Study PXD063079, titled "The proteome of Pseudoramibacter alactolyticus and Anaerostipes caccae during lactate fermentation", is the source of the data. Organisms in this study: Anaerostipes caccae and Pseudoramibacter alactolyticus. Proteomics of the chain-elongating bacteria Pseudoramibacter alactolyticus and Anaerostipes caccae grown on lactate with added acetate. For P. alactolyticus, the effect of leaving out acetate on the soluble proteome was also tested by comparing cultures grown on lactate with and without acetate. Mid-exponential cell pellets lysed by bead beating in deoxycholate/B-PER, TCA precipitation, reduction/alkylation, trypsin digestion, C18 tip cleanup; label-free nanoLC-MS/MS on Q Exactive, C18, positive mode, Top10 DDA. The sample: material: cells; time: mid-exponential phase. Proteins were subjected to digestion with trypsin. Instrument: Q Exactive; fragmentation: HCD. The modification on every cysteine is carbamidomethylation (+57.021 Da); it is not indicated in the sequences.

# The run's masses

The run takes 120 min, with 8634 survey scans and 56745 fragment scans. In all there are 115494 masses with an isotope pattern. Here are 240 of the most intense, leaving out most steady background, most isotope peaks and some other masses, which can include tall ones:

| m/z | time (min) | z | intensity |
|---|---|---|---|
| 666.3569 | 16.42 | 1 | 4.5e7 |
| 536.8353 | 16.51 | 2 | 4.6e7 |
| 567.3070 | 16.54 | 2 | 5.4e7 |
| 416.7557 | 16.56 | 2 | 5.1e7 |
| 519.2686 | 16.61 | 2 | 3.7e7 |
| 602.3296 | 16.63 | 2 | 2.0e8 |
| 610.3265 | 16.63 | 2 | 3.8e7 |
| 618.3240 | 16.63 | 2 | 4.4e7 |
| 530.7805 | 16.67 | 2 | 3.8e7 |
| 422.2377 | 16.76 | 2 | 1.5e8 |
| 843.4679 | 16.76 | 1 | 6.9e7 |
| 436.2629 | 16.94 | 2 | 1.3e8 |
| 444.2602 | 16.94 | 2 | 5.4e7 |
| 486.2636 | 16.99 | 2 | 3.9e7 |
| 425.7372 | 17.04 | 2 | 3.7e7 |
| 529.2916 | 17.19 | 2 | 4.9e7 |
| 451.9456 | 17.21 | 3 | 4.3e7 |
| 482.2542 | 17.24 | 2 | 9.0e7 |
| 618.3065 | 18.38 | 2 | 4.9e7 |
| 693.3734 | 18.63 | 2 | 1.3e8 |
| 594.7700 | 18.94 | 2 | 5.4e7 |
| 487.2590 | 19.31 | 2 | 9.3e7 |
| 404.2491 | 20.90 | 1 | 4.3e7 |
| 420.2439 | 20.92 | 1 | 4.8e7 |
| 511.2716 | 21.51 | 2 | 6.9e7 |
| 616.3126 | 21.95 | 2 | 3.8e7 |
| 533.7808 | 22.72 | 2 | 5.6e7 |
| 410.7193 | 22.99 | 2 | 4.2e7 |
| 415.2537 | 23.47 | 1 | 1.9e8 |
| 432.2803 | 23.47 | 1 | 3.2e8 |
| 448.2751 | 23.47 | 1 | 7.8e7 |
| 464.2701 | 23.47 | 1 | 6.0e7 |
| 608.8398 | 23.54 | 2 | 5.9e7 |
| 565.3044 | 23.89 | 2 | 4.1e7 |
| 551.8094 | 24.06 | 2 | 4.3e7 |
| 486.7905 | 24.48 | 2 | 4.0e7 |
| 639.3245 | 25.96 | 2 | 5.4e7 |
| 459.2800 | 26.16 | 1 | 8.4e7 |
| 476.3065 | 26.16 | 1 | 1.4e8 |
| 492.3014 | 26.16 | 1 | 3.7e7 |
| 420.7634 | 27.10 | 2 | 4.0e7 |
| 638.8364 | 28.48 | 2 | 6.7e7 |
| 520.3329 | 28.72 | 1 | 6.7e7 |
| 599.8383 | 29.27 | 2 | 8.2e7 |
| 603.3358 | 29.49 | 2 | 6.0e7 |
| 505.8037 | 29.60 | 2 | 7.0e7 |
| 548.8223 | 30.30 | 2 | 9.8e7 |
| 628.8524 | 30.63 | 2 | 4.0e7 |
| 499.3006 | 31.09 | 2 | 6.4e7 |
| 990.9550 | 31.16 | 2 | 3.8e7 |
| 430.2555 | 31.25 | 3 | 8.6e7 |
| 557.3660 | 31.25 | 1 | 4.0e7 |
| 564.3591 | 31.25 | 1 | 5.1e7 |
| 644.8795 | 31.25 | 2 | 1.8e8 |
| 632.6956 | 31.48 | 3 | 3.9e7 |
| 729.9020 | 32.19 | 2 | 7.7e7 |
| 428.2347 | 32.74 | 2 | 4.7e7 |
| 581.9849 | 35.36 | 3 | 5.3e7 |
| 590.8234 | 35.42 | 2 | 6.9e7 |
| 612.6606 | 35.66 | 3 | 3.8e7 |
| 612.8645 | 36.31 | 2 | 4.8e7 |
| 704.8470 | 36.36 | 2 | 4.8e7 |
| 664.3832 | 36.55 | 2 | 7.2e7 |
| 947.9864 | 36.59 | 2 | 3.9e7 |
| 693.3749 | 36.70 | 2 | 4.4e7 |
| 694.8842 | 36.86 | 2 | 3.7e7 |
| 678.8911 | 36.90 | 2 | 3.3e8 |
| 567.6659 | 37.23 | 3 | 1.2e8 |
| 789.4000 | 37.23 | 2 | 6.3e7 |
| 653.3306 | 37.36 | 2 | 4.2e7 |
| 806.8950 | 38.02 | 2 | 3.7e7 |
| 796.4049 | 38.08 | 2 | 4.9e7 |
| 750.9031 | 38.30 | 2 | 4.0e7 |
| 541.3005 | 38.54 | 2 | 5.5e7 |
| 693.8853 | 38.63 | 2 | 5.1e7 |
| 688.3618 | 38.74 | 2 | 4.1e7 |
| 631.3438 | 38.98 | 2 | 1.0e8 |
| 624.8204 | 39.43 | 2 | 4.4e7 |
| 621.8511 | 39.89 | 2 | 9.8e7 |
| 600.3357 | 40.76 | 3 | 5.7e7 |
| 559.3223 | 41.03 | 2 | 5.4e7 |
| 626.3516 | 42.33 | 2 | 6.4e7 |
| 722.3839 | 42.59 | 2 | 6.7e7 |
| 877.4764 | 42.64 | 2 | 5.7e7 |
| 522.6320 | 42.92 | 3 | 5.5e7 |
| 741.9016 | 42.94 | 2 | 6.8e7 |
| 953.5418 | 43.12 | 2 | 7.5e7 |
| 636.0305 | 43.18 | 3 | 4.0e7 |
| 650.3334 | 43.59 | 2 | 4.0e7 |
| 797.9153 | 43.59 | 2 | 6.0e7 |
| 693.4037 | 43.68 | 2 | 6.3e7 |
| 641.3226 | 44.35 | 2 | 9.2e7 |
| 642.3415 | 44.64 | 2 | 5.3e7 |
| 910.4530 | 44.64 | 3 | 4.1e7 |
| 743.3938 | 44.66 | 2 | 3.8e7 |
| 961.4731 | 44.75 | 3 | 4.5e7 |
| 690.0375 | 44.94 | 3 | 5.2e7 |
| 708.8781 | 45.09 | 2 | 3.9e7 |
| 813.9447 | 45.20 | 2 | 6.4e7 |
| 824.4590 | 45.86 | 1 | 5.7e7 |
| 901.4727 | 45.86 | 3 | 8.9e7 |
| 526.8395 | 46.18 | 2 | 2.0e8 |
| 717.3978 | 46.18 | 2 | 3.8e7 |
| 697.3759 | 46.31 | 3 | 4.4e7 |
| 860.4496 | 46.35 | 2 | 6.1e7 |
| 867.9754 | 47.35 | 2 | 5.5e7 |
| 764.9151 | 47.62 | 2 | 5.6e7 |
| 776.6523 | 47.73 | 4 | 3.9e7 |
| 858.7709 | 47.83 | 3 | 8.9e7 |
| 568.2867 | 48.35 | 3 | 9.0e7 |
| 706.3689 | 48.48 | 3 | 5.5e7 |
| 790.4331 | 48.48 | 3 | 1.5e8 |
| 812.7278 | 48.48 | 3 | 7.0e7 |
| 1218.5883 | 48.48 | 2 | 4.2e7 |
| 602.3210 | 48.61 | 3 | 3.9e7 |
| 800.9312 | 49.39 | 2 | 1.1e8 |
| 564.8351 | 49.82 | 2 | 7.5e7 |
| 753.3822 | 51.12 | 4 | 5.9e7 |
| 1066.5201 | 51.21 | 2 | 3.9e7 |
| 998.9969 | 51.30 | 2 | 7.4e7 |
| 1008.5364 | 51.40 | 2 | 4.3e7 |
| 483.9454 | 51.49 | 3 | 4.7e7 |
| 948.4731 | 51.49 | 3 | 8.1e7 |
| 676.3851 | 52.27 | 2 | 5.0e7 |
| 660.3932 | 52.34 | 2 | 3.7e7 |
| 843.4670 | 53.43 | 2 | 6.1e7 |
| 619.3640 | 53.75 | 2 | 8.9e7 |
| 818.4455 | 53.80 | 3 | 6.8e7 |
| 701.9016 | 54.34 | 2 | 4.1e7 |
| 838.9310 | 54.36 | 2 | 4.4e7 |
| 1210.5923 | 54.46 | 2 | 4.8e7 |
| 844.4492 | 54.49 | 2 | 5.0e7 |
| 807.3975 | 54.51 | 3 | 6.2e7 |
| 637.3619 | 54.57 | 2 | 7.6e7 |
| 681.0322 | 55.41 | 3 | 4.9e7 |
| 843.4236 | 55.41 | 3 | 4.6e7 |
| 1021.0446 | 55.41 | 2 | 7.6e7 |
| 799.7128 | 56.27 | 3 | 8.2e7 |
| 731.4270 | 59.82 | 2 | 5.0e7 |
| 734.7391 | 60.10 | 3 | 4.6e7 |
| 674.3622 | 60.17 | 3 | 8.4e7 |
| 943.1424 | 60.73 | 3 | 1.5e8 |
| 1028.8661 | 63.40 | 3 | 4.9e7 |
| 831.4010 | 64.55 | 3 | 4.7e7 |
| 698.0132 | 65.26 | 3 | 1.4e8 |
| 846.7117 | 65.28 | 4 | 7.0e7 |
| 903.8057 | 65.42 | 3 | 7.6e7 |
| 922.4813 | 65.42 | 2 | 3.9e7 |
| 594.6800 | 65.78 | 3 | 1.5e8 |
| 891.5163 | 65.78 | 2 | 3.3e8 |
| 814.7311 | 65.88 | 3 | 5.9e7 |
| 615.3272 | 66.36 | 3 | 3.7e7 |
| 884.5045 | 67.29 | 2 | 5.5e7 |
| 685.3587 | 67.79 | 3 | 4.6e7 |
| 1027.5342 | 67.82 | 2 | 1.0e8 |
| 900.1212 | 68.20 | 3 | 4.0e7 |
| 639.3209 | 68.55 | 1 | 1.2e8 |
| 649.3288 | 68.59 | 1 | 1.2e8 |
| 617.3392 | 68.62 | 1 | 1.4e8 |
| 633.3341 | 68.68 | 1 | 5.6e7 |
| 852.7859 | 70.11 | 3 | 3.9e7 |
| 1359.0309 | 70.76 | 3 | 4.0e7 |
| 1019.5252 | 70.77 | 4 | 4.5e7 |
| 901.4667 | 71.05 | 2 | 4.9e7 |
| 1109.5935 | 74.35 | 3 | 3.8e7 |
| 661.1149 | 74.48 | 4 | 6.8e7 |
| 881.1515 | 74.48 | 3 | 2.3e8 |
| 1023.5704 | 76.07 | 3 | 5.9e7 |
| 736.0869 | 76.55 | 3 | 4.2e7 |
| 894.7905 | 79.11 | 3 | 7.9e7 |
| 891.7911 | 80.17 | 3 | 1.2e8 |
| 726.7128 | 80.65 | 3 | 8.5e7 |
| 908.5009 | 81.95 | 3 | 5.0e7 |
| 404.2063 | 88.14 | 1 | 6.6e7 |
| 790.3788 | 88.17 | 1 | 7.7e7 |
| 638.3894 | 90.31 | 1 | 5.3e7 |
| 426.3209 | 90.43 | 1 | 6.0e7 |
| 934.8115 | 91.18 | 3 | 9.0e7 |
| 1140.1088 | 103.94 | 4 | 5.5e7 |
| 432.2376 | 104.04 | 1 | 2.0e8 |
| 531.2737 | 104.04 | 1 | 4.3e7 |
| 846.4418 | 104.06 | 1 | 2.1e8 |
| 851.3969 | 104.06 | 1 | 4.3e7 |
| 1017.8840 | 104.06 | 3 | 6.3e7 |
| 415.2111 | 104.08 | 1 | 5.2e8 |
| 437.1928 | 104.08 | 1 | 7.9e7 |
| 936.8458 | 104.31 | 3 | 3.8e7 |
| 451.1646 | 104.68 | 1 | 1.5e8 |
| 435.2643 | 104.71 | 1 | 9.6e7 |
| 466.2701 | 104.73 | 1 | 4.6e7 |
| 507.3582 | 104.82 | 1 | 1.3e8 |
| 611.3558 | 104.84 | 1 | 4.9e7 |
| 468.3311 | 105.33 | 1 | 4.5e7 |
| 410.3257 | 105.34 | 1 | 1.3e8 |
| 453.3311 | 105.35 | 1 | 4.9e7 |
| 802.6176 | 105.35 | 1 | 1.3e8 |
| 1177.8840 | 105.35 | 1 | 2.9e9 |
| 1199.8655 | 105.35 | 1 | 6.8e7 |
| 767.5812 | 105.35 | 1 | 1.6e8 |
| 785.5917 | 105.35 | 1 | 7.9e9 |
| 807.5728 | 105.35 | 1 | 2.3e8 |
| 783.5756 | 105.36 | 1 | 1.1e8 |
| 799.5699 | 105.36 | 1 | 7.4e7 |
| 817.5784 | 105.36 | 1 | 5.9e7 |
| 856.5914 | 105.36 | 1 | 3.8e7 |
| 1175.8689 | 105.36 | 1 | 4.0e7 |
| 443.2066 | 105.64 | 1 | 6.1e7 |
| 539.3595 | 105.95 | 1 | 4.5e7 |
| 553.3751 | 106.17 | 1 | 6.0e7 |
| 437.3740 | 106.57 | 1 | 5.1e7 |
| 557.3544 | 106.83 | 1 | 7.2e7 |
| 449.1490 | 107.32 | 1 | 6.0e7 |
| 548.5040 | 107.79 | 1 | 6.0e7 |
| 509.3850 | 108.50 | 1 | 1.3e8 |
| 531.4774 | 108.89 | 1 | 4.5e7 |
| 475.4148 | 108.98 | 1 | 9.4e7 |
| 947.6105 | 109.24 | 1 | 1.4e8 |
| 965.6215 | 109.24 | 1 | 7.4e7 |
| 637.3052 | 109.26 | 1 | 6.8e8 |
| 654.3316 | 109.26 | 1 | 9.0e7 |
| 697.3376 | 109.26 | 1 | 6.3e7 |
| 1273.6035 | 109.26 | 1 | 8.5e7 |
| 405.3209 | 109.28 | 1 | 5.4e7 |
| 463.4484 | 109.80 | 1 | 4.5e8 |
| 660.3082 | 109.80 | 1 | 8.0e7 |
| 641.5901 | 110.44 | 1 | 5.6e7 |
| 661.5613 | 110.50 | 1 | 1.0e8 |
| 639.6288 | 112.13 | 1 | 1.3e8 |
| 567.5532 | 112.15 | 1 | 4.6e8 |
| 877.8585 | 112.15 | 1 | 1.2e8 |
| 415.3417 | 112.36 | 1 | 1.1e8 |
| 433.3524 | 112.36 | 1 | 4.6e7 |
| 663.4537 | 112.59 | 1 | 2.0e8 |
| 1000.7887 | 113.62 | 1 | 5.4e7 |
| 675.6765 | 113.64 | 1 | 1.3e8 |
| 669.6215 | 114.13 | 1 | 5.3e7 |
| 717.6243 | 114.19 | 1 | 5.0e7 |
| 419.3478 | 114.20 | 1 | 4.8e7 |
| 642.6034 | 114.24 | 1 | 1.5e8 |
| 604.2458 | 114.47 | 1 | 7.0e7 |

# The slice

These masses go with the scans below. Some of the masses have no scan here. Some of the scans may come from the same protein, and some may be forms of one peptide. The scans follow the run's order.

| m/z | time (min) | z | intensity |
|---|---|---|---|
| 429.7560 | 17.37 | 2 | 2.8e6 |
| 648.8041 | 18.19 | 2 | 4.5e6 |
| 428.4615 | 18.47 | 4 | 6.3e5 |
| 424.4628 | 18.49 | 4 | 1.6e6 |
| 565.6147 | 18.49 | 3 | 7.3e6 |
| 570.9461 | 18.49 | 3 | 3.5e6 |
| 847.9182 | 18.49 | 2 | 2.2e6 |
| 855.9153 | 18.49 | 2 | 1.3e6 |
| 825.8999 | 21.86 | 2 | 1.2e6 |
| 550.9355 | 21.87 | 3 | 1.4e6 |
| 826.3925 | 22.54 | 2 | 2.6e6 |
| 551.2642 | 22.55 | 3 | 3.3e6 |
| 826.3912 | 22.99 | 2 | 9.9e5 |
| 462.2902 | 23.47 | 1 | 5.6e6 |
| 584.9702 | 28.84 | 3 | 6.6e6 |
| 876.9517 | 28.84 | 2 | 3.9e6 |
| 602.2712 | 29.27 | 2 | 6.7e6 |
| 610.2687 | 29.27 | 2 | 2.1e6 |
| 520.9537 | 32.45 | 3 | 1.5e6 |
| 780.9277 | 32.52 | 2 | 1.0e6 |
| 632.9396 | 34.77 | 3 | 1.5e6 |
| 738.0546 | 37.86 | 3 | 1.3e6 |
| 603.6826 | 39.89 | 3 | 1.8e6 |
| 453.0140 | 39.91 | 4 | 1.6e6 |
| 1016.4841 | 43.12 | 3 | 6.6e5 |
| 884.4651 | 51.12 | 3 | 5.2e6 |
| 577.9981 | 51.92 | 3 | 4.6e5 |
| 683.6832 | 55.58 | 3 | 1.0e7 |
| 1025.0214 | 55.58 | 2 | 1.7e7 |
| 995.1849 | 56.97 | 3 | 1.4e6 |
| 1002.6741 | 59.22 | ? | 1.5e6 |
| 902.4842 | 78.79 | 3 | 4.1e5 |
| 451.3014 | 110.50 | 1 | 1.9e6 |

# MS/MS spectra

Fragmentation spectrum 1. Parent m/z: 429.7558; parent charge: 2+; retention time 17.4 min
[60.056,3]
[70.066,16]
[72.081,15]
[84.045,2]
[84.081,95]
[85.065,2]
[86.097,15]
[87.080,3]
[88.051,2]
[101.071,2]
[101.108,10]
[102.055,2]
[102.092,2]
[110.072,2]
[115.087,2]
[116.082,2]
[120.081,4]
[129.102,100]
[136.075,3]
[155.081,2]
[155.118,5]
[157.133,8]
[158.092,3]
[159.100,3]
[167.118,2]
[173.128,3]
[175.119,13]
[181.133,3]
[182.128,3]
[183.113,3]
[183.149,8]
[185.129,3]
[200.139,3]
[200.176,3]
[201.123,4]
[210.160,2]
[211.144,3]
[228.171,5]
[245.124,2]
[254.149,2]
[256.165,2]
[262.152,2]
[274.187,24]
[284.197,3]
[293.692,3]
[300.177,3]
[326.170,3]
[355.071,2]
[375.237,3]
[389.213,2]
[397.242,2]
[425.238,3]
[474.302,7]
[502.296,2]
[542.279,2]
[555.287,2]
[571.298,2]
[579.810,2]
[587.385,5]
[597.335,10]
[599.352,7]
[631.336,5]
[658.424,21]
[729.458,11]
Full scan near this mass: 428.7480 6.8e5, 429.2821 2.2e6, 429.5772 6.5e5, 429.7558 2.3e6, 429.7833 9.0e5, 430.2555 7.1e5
Interpreted peaks: 175.119: y1, 274.187: y2, 389.213: y3, 502.296: y4, 158.092: y1-NH3, 101.108: a1, 72.081: immonium V, 84.081: immonium K-NH3, 86.097: immonium L/I
Candidates, best first:
1) KIDIDVR [more likely than not]
Source protein: DNA-binding helix-turn-helix protein (ANACAC_00250, B0M9M8, Anaerostipes caccae), if the peptide is right

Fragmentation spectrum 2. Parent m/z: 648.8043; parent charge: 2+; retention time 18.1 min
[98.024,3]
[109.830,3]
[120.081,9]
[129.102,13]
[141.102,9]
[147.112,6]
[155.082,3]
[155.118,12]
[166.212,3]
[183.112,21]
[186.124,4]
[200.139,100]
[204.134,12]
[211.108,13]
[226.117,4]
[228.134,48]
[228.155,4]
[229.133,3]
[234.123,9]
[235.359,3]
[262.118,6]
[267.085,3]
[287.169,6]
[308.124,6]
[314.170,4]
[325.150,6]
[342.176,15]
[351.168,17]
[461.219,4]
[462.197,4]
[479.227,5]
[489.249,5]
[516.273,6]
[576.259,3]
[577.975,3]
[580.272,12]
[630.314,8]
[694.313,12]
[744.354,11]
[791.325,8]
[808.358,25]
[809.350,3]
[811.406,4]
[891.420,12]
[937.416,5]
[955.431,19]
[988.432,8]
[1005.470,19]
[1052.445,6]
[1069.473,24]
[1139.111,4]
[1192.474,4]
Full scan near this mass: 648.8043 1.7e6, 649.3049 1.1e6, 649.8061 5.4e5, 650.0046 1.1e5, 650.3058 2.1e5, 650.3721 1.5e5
Interpreted peaks: 955.431: y8, 1069.473: y9, 228.134: b2, 342.176: b3, 937.416: y8-H2O, 1052.445: y9-NH3, 211.108: b2-NH3, 325.150: b3-NH3, 744.354: b7-H2O, 200.139: a2
Candidates, best first:
1) NLNSYIGDMNR [less likely]
Source protein: Cell envelope-like function transcriptional attenuator common domain protein (ANACAC_00161, B0M9J3, Anaerostipes caccae), if the peptide is right

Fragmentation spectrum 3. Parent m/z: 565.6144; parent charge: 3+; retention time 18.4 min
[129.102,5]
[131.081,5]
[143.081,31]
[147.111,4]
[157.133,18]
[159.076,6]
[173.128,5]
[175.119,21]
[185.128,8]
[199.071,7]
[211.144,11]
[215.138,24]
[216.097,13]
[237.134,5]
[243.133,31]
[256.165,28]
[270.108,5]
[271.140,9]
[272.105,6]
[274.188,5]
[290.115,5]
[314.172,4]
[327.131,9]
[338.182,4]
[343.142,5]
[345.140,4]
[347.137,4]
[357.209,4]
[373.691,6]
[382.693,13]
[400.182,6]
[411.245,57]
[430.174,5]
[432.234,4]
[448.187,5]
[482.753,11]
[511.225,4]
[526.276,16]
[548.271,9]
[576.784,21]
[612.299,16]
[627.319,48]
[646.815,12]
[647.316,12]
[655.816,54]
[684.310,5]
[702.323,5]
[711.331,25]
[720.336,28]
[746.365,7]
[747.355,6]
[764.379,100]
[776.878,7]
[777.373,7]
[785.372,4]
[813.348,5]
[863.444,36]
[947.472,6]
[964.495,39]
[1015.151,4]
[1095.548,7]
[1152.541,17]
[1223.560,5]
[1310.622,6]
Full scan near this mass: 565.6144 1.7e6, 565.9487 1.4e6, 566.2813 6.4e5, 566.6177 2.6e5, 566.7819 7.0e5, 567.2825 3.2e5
Interpreted peaks: 175.119: y1, 274.188: y2, 411.245: y3, 526.276: y4, 627.319: y5, 764.379: y6, 382.693: y6++, 863.444: y7, 432.234: y7++, 964.495: y8, 482.753: y8++, 1095.548: y9, 548.271: y9++, 1152.541: y10, 576.784: y10++, 612.299: y11++, 1310.622: y12, 655.816: y12++, 720.336: y13++, 776.878: y14++, 143.081: b2, 256.165: b3, 711.331: b14++, 746.365: y6-H2O, 747.355: y6-NH3, 373.691: y6-H2O++, 947.472: y8-NH3, 646.815: y12-H2O++, 702.323: b14-H2O++, 131.081: internal SA-CO, 157.133: internal AL-CO, 159.076: internal SA, 185.128: internal AL, 215.138: internal LE-CO, 216.097: internal SAG, 237.134: internal VH, 243.133: internal LE, 272.105: internal GMT-H2O, 290.115: internal GMT, 314.172: internal ALE, 338.182: internal TVH, 345.140: internal ESAG, 347.137: internal SAGM, 647.316: y12-H2O++ isotope, 777.373: y14++ isotope
Candidates, best first:
1) AALESAGMTVHTDHVR [almost certain]
Source protein: LUD domain-containing protein (HMP0721_2472, E6MKD6)

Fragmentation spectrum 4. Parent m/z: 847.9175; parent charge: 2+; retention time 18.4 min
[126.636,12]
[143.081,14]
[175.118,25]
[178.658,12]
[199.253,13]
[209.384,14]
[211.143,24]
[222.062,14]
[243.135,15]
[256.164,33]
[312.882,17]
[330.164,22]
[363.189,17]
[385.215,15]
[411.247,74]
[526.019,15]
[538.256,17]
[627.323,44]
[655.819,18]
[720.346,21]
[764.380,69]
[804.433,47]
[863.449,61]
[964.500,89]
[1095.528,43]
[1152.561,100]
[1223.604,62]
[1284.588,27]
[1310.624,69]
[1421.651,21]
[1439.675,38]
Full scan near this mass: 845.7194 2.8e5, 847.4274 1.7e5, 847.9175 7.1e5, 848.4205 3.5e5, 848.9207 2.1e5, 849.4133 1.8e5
The same neutral mass as scan 3, at another charge and at about the same time. Recurring here: scan 3's y6, y7, y8, y9, y10, y12, y12++ and y13++.
Interpreted peaks: 175.118: y1, 411.247: y3, 627.323: y5, 764.380: y6, 863.449: y7, 964.500: y8, 1095.528: y9, 1152.561: y10, 1223.604: y11, 1310.624: y12, 655.819: y12++, 1439.675: y13, 720.346: y13++, 143.081: b2, 256.164: b3, 385.215: b4, 1284.588: b13, 1421.651: b14, 243.135: internal LE, 330.164: internal LES
Candidates, best first:
1) AALESAGMTVHTDHVR [almost certain]
Source protein: LUD domain-containing protein (HMP0721_2472, E6MKD6)

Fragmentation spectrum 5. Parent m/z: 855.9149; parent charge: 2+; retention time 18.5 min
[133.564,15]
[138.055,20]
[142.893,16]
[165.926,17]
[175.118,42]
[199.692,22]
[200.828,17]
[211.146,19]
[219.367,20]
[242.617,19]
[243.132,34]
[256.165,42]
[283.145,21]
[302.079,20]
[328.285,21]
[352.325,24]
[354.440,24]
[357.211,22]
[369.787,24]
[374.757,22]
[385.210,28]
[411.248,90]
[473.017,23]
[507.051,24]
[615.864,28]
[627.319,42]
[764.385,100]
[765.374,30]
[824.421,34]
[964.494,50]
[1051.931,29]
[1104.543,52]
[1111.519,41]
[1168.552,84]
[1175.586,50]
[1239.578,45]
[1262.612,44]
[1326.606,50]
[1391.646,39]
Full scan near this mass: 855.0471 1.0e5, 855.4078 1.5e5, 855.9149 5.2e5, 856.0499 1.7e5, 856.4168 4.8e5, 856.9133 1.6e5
Against scan 3, this peptide measures about 15.99 Da heavier. Shared peaks include scan 3's b3, y1, y3, y5, y6 and y8. Moved by the same mass: scan 3's y9 to 1111.519, y10 to 1168.552, y12 to 1326.606.
Interpreted peaks: 175.118: y1, 411.248: y3, 627.319: y5, 764.385: y6, 964.494: y8, 1111.519: y9, 1168.552: y10, 1239.578: y11, 1326.606: y12, 256.165: b3, 385.210: b4, 1175.586: y11-CH4SO, 357.211: a4, 243.132: internal LE
Candidates, best first:
1) AALESAGM(ox)TVHTDHVR [almost certain]
Source protein: LUD domain-containing protein (HMP0721_2472, E6MKD6)

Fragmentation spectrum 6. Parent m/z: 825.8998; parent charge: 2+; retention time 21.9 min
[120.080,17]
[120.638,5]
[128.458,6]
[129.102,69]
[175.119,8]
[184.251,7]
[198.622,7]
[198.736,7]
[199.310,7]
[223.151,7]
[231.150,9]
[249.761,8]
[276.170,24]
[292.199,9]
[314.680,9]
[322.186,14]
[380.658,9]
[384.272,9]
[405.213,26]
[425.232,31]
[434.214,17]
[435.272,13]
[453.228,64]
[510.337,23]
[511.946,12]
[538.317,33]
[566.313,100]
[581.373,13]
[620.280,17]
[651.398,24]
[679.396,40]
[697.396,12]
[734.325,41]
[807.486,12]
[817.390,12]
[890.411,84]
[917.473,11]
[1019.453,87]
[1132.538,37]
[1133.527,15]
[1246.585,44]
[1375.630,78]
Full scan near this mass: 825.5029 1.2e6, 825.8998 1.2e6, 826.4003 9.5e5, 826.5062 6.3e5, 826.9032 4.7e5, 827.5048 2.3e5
Interpreted peaks: 175.119: y1, 434.214: y3, 620.280: y5, 734.325: y6, 890.411: y8, 1019.453: y9, 1132.538: y10, 1246.585: y11, 1375.630: y12, 276.170: b2, 405.213: b3, 917.473: b8, 817.390: prec-NH3++, 120.080: immonium F
Candidates, best first:
1) FKENLEGVNGECVR [almost certain]
Source protein: LUD domain-containing protein (HMP0721_2472, E6MKD6)

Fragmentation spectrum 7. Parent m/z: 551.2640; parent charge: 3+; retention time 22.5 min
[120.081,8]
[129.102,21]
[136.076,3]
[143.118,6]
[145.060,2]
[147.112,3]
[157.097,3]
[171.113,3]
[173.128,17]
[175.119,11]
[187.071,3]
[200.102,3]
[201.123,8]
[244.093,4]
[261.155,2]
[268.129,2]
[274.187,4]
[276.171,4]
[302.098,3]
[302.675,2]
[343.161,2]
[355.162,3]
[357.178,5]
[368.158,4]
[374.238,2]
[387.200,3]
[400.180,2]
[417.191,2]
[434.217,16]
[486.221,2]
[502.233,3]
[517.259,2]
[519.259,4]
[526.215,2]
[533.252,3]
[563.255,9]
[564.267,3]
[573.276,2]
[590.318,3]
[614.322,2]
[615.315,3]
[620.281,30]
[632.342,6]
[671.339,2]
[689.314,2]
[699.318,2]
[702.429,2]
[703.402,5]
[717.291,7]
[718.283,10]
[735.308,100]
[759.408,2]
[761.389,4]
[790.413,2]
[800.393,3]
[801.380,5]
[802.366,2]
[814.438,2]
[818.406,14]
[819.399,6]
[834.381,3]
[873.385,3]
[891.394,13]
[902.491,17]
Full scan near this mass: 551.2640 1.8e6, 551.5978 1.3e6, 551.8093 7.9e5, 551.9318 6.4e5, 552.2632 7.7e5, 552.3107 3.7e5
Relative to scan 6, the neutral mass is about 0.99 Da heavier. Recurring here: scan 6's b2, y1, y3 and y5. Shifted by that mass: that scan's y6 to 735.308, y8 to 891.394.
Interpreted peaks: 175.119: y1, 274.187: y2, 434.217: y3, 563.255: y4, 620.281: y5, 735.308: y6, 368.158: y6++, 834.381: y7, 891.394: y8, 276.171: b2, 519.259: b4, 632.342: b5, 761.389: b6, 818.406: b7, 417.191: y3-NH3, 717.291: y6-H2O, 718.283: y6-NH3, 873.385: y8-H2O, 387.200: b3-H2O, 502.233: b4-NH3, 614.322: b5-H2O, 615.315: b5-NH3, 800.393: b7-H2O, 801.380: b7-NH3, 790.413: a7, 129.102: internal GV-CO, 157.097: internal GV, 187.071: internal EG, 244.093: internal EN, 302.098: internal N(deam)GE, 357.178: internal ENL, 486.221: internal ENLE, 120.081: immonium F
Candidates, best first:
1) FKENLEGVN(deam)GECVR [almost certain]
Source protein: LUD domain-containing protein (HMP0721_2472, E6MKD6)

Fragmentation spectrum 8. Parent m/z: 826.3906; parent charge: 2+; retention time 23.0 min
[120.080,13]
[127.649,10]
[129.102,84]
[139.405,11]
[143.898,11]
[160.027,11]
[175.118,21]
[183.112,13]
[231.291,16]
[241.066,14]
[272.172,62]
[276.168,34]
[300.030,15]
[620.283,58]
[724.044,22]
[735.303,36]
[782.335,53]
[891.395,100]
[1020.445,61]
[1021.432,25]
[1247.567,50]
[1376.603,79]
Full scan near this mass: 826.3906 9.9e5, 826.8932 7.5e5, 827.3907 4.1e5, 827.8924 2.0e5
The same neutral mass as scan 7, at another charge and at about the same time. Recurring here: that scan's b2, y1, y5, y6 and y8.
Interpreted peaks: 175.118: y1, 620.283: y5, 735.303: y6, 891.395: y8, 1020.445: y9, 1247.567: y11, 1376.603: y12, 276.168: b2, 120.080: immonium F
Candidates, best first:
1) FKENLEGVN(deam)GECVR [almost certain]
Source protein: LUD domain-containing protein (HMP0721_2472, E6MKD6)

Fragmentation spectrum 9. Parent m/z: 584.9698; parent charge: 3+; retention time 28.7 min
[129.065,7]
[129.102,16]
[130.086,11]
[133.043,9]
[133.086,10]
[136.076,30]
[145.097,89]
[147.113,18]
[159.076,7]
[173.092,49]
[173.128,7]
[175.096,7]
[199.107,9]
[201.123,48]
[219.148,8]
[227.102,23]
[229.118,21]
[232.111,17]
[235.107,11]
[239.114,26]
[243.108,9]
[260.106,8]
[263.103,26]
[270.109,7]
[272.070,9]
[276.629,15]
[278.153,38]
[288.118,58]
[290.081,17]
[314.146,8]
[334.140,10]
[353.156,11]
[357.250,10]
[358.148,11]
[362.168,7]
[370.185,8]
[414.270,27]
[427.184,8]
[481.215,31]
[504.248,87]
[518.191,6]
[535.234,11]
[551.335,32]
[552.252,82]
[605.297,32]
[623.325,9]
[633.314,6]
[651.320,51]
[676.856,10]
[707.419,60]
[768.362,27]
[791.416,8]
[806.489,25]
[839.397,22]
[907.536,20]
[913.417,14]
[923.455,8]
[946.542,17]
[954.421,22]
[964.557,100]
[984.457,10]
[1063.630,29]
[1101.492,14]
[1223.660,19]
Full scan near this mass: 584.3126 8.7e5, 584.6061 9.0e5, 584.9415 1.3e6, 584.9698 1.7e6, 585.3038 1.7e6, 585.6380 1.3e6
Interpreted peaks: 147.113: y1, 357.250: y3, 414.270: y4, 551.335: y5, 707.419: y7, 806.489: y8, 907.536: y9, 964.557: y10, 1063.630: y11, 1223.660: y12, 676.856: y13++, 173.092: b2, 288.118: b3, 129.102: y1-H2O, 130.086: y1-NH3, 946.542: y10-H2O, 270.109: b3-H2O, 145.097: a2, 518.191: internal DIEC, 133.043: immonium C(cam)
Candidates, best first:
1) TADIECVGTVGVHGPIK [almost certain]
Source protein: LUD domain-containing protein (HMP0721_2472, E6MKD6)
Likely co-fragmented peptide: THNQAVFDAYTPEMK (3+), giving 239.114: b2, 278.153: y2, 353.156: b3, 481.215: b4, 504.248: y4, 552.252: b5, 605.297: y5, 651.320: b6, 768.362: y6, 839.397: y7, 913.417: b8, 954.421: y8, 984.457: b9, 1101.492: y9

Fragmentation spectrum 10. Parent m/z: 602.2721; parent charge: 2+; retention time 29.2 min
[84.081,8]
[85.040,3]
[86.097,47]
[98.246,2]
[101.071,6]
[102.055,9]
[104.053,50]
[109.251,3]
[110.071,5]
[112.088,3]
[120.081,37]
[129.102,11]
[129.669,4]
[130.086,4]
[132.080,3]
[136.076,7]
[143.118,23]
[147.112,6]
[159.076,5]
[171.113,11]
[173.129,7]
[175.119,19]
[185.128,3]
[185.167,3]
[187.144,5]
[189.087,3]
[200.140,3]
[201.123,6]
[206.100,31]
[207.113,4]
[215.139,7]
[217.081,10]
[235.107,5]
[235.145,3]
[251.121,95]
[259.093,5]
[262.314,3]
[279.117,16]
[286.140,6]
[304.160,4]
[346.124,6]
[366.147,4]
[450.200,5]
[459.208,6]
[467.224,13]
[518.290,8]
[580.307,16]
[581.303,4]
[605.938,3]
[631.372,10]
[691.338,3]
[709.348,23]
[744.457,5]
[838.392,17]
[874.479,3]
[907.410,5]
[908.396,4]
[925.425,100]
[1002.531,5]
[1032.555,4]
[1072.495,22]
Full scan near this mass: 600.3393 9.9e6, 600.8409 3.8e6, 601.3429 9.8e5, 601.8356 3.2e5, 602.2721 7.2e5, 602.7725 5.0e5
Interpreted peaks: 175.119: y1, 304.160: y2, 467.224: y3, 580.307: y4, 709.348: y5, 838.392: y6, 925.425: y7, 1072.495: y8, 279.117: b2, 366.147: b3, 450.200: y3-NH3, 691.338: y5-H2O, 907.410: y7-H2O, 908.396: y7-NH3, 251.121: a2, 189.087: internal SE-CO, 207.113: internal FS-CO, 217.081: internal SE, 235.107: internal FS, 259.093: internal EE, 346.124: internal SEE, 459.208: internal SEEL, 86.097: immonium L/I, 102.055: immonium E, 104.053: immonium M, 112.088: immonium R-NH3, 120.081: immonium F, 136.076: immonium Y
Candidates, best first:
1) MFSEELYER [almost certain]
Source protein: LUD domain-containing protein (HMP0721_2472, E6MKD6)

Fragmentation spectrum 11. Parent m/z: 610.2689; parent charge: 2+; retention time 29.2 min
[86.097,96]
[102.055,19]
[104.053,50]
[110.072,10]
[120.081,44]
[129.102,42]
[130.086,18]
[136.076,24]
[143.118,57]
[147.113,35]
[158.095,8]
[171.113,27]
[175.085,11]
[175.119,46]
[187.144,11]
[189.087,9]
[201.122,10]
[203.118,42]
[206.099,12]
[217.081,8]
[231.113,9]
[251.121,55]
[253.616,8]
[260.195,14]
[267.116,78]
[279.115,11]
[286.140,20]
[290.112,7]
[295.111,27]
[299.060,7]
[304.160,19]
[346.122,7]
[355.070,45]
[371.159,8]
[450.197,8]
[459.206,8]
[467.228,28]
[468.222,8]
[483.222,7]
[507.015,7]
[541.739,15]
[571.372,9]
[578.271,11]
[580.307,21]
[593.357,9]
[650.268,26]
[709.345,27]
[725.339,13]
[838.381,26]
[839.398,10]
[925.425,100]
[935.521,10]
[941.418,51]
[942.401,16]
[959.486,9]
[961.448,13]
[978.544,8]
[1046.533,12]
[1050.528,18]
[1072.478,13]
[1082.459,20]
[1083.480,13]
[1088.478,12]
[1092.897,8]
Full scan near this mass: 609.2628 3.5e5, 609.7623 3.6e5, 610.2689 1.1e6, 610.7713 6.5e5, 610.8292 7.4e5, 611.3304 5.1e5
Compared with scan 10, this peptide measures about 15.99 Da heavier. Recurring here: that scan's y1, y2, y3, y4, y5, y6, y7 and y8. Shifted by that mass: scan 10's b2 to 295.111.
Interpreted peaks: 175.119: y1, 304.160: y2, 467.228: y3, 580.307: y4, 709.345: y5, 838.381: y6, 925.425: y7, 1072.478: y8, 295.111: b2, 158.095: y1-NH3, 450.197: y3-NH3, 231.113: b2-CH4SO, 267.116: a2, 578.271: prec-CH4SO++, 189.087: internal SE-CO, 217.081: internal SE, 346.122: internal SEE, 459.206: internal SEEL, 86.097: immonium L/I, 102.055: immonium E, 104.053: immonium M, 120.081: immonium F, 136.076: immonium Y
Candidates, best first:
1) M(ox)FSEELYER [almost certain]
Source protein: LUD domain-containing protein (HMP0721_2472, E6MKD6)

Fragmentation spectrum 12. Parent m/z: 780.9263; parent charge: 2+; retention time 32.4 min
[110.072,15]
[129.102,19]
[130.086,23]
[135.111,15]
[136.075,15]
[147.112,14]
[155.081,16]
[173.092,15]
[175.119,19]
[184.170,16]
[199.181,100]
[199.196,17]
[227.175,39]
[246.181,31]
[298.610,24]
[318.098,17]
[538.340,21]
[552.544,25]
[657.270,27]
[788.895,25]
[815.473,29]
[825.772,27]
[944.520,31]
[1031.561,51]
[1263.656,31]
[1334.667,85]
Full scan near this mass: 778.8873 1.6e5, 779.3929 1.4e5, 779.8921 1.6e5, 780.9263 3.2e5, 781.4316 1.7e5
Interpreted peaks: 147.112: y1, 246.181: y2, 815.473: y7, 944.520: y8, 1031.561: y9, 1263.656: y11, 1334.667: y12, 227.175: b2, 129.102: y1-H2O, 130.086: y1-NH3, 199.181: a2, 155.081: internal AT-H2O, 173.092: internal AT, 110.072: immonium H, 136.075: immonium Y
Candidates, best first:
1) IIATMSEHYIGVVK [almost certain]
Source protein: LUD domain-containing protein (HMP0721_2472, E6MKD6)

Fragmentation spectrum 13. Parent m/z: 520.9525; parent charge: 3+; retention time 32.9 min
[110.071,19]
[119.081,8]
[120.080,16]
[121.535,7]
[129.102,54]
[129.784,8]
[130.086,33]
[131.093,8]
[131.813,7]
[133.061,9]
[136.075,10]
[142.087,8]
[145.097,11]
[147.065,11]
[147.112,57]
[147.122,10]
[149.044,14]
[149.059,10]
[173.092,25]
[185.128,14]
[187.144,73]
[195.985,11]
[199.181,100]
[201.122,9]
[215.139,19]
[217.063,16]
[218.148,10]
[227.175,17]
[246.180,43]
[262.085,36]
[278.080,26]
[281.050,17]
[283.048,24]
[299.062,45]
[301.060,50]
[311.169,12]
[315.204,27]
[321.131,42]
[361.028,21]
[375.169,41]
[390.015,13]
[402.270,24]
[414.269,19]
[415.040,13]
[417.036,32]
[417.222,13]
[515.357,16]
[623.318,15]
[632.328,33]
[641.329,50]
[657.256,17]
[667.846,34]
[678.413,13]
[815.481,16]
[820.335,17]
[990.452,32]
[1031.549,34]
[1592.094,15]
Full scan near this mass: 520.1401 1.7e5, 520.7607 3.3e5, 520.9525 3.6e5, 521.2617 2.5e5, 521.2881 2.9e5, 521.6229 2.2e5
Same neutral mass as scan 12, at another charge. The peaks in common include scan 12's b2, y1, y2, y7 and y9.
Interpreted peaks: 147.112: y1, 246.180: y2, 402.270: y4, 515.357: y5, 678.413: y6, 815.481: y7, 1031.549: y9, 632.328: y11++, 667.846: y12++, 227.175: b2, 129.102: y1-H2O, 130.086: y1-NH3, 623.318: y11-H2O++, 199.181: a2, 110.071: immonium H, 136.075: immonium Y
Candidates, best first:
1) IIATMSEHYIGVVK [almost certain]
Source protein: LUD domain-containing protein (HMP0721_2472, E6MKD6)

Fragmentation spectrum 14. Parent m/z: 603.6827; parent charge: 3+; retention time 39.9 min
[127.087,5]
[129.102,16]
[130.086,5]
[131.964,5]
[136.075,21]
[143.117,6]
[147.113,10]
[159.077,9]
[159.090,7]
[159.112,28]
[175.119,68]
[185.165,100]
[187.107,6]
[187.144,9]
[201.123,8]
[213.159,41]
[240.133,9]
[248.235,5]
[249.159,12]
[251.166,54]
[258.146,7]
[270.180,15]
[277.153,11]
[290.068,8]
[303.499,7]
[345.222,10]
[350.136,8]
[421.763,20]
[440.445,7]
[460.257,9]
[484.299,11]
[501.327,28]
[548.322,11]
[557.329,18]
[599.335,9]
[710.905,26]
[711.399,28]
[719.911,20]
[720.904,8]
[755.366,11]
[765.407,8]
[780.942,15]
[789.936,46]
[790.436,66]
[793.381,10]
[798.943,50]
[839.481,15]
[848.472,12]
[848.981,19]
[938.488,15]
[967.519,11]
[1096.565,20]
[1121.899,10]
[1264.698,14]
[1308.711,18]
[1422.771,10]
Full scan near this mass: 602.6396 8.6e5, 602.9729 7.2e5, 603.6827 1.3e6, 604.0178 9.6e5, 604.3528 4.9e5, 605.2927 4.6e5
Interpreted peaks: 175.119: y1, 501.327: y4, 251.166: y4++, 421.763: y7++, 557.329: y9++, 719.911: y12++, 798.943: y14++, 848.472: y15++, 213.159: b2, 270.180: b3, 967.519: b9, 1308.711: b12, 484.299: y4-NH3, 548.322: y9-H2O++, 710.905: y12-H2O++, 711.399: y12-NH3++, 789.936: y14-H2O++, 790.436: y14-NH3++, 839.481: y15-H2O++, 185.165: a2, 159.077: internal GT, 240.133: internal VGT-H2O, 258.146: internal VGT
Candidates, best first:
1) LVGTPLDRDIIDGLRR [almost certain]
Source protein: Glycerol-3-phosphate dehydrogenase (HMP0721_1682, E6MHX7)

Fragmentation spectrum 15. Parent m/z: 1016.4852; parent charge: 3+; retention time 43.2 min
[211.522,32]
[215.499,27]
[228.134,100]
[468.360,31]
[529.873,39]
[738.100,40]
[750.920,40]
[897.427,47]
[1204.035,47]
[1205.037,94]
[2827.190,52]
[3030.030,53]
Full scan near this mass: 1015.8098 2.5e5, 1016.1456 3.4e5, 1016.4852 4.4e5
Interpreted peaks: 897.427: y8, 228.134: b2
Candidates, best first:
1) LNINAIGGPCTSYELADKDDSAVTFCGR isolated at M+3 [about even]
Source protein: Glycerol-3-phosphate dehydrogenase (HMP0721_1682, E6MHX7), if the peptide is right

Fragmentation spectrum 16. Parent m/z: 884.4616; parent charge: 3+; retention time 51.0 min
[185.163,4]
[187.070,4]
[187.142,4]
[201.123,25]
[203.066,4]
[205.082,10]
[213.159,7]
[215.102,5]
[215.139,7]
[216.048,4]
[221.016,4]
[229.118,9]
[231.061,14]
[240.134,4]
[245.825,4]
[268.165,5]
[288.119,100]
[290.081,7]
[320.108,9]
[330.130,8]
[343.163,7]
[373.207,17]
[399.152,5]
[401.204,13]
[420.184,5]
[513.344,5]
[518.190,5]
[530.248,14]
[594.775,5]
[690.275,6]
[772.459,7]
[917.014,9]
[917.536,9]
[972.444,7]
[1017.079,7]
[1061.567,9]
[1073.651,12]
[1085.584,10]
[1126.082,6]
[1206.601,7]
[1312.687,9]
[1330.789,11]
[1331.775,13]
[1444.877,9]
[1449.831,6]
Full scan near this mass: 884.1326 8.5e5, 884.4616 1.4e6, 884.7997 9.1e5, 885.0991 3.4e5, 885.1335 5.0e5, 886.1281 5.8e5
Interpreted peaks: 205.082: y2, 320.108: y3, 288.119: b3, 401.204: b4, 530.248: b5, 690.275: b6, 187.070: y2-H2O, 373.207: a4, 268.165: internal GPI, 330.130: internal VDD, 518.190: internal DIEC
Candidates, best first:
1) TADIECVGTVGVHGPIKLTAVIVDDA isolated at M+1 [about even]
Source protein: LUD domain-containing protein (HMP0721_2472, E6MKD6), if the peptide is right

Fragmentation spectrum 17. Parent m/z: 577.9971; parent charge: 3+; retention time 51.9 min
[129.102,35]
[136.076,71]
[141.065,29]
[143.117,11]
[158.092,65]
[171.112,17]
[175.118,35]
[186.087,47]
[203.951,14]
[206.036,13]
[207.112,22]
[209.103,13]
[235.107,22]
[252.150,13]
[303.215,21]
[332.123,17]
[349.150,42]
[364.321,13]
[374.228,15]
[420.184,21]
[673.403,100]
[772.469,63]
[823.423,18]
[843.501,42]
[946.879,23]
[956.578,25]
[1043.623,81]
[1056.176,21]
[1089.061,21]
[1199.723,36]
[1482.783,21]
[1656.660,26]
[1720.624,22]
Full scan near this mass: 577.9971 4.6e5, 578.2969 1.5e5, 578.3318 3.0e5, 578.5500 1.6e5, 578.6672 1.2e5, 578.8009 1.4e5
Interpreted peaks: 175.118: y1, 303.215: y2, 252.150: y4++, 673.403: y6, 772.469: y7, 843.501: y8, 956.578: y9, 1043.623: y10, 1199.723: y12, 186.087: b2, 349.150: b3, 420.184: b4, 332.123: b3-NH3, 158.092: a2, 143.117: internal LG-CO, 171.112: internal LG, 207.112: internal AY-CO, 235.107: internal AY, 136.076: immonium Y
Candidates, best first:
1) NAYALGVSLAVGLAEKR [almost certain]
Source protein: Glycerol-3-phosphate dehydrogenase (HMP0721_1682, E6MHX7)

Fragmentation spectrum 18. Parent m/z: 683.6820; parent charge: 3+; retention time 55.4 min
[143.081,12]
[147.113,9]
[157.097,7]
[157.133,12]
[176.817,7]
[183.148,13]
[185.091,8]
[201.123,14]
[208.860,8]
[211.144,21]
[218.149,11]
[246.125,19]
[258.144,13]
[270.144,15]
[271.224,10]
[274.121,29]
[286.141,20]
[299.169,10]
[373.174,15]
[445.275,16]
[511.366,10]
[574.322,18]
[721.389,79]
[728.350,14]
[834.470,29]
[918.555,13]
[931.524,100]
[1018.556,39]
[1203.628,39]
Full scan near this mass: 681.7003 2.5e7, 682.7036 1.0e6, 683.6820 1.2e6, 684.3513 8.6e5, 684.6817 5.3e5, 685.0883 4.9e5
Interpreted peaks: 147.113: y1, 445.275: y5, 574.322: y6, 721.389: y7, 834.470: y8, 931.524: y9, 1018.556: y10, 1203.628: y12, 286.141: b3, 373.174: b4, 258.144: a3, 143.081: internal AA, 157.097: internal GV, 183.148: internal PL-CO, 185.091: internal SP, 201.123: internal IS, 211.144: internal PL, 246.125: internal LC-CO, 274.121: internal LC, 299.169: internal LGQ
Candidates, best first:
1) DGISSLCLGQSPLFEAAGVK [almost certain]
Source protein: LUD domain-containing protein (HMP0721_2472, E6MKD6)

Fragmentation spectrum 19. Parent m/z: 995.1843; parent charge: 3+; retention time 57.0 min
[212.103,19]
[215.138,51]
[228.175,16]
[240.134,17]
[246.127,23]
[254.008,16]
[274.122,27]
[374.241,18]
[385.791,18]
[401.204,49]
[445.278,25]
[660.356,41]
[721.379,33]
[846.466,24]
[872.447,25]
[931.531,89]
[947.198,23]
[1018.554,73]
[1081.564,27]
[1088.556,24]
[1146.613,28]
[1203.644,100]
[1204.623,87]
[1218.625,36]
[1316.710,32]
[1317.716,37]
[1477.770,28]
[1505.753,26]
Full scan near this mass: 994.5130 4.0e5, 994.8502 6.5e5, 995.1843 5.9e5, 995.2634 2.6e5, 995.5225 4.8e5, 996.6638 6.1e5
Interpreted peaks: 374.241: y4, 445.278: y5, 721.379: y7, 931.531: y9, 1018.554: y10, 1146.613: y11, 1203.644: y12, 1316.710: y13, 215.138: b2, 401.204: b4, 1218.625: b11, 1204.623: b22++, 246.127: internal LC-CO, 274.122: internal LC, 1317.716: y13 isotope
Candidates, best first:
1) TIADIYQKDGISSLCLGQSPLFEAAGVK isolated at M+2 [highly likely]
Source protein: LUD domain-containing protein (HMP0721_2472, E6MKD6)

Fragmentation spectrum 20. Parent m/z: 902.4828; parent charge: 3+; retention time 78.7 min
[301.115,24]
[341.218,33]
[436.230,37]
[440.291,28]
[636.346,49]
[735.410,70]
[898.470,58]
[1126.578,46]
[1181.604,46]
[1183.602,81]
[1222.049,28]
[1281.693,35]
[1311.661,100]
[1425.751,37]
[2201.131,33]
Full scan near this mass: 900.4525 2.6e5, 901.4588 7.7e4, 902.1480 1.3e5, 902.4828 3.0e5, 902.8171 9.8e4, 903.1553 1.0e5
Interpreted peaks: 436.230: y4, 636.346: y6, 735.410: y7, 898.470: y8, 1126.578: y10, 1183.602: y11, 1311.661: y13, 341.218: b3, 1181.604: b12
Candidates, best first:
1) LLNLVGGGDDNIVLGAGDLYVTVFGGR isolated at M+1 [highly likely]
Source protein: Glycerol-3-phosphate dehydrogenase (HMP0721_1682, E6MHX7)

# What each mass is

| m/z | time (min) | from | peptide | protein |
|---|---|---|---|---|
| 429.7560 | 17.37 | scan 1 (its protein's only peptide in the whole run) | KIDIDVR (uncertain) | DNA-binding helix-turn-helix protein (B0M9M8), if the peptide is right (rests on one peptide) |
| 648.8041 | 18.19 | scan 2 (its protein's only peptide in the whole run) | NLNSYIGDMNR (only a guess) | Cell envelope-like function transcriptional attenuator common domain protein (B0M9J3), if the peptide is right (rests on one peptide) |
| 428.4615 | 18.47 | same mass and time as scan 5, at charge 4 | AALESAGM(ox)TVHTDHVR | LUD domain-containing protein (E6MKD6) |
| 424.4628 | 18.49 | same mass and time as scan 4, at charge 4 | AALESAGMTVHTDHVR | LUD domain-containing protein (E6MKD6) |
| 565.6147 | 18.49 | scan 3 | AALESAGMTVHTDHVR | LUD domain-containing protein (E6MKD6) |
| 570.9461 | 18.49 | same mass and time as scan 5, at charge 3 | AALESAGM(ox)TVHTDHVR | LUD domain-containing protein (E6MKD6) |
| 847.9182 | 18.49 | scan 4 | AALESAGMTVHTDHVR | LUD domain-containing protein (E6MKD6) |
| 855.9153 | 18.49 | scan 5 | AALESAGM(ox)TVHTDHVR | LUD domain-containing protein (E6MKD6) |
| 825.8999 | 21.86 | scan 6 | FKENLEGVNGECVR | LUD domain-containing protein (E6MKD6) |
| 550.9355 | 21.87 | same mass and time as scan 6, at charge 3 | FKENLEGVNGECVR | LUD domain-containing protein (E6MKD6) |
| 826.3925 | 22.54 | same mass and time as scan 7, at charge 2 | FKENLEGVN(deam)GECVR | LUD domain-containing protein (E6MKD6) |
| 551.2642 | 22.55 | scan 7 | FKENLEGVN(deam)GECVR | LUD domain-containing protein (E6MKD6) |
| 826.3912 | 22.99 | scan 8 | FKENLEGVN(deam)GECVR | LUD domain-containing protein (E6MKD6) |
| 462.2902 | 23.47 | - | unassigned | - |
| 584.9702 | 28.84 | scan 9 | TADIECVGTVGVHGPIK | LUD domain-containing protein (E6MKD6) |
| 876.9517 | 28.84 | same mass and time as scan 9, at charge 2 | TADIECVGTVGVHGPIK | LUD domain-containing protein (E6MKD6) |
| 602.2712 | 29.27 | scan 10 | MFSEELYER | LUD domain-containing protein (E6MKD6) |
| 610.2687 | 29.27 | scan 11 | M(ox)FSEELYER | LUD domain-containing protein (E6MKD6) |
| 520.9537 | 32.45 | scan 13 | IIATMSEHYIGVVK | LUD domain-containing protein (E6MKD6) |
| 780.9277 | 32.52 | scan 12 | IIATMSEHYIGVVK | LUD domain-containing protein (E6MKD6) |
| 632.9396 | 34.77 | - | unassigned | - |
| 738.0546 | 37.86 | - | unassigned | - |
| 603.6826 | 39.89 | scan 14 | LVGTPLDRDIIDGLRR | Glycerol-3-phosphate dehydrogenase (E6MHX7) |
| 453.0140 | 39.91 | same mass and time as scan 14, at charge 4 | LVGTPLDRDIIDGLRR | Glycerol-3-phosphate dehydrogenase (E6MHX7) |
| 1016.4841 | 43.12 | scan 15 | LNINAIGGPCTSYELADKDDSAVTFCGR isolated at M+3 (uncertain) | Glycerol-3-phosphate dehydrogenase (E6MHX7), if the peptide is right |
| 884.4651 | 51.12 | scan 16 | TADIECVGTVGVHGPIKLTAVIVDDA isolated at M+1 (uncertain) | LUD domain-containing protein (E6MKD6), if the peptide is right |
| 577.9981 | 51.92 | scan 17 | NAYALGVSLAVGLAEKR | Glycerol-3-phosphate dehydrogenase (E6MHX7) |
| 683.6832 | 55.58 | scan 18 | DGISSLCLGQSPLFEAAGVK | LUD domain-containing protein (E6MKD6) |
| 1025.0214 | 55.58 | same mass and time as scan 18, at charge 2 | DGISSLCLGQSPLFEAAGVK | LUD domain-containing protein (E6MKD6) |
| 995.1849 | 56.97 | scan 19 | TIADIYQKDGISSLCLGQSPLFEAAGVK isolated at M+2 | LUD domain-containing protein (E6MKD6) |
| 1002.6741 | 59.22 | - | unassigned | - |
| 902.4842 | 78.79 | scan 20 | LLNLVGGGDDNIVLGAGDLYVTVFGGR isolated at M+1 | Glycerol-3-phosphate dehydrogenase (E6MHX7) |
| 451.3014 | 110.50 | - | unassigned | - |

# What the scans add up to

- Scans 3, 4, 5, 6, 7, 8, 9, 10, 11, 12, 13, 18 and 19: 7 peptides of LUD domain-containing protein (HMP0721_2472, E6MKD6). These scans cover residues 1-23, 32-75, 109-122 and 156-172 of its 181 residues. Scan 16 may belong here too.
- Scans 14, 17 and 20: 3 peptides of Glycerol-3-phosphate dehydrogenase (HMP0721_1682, E6MHX7). These scans cover residues 36-51, 204-220 and 245-271 of its 353 residues. Scan 15 may belong here too.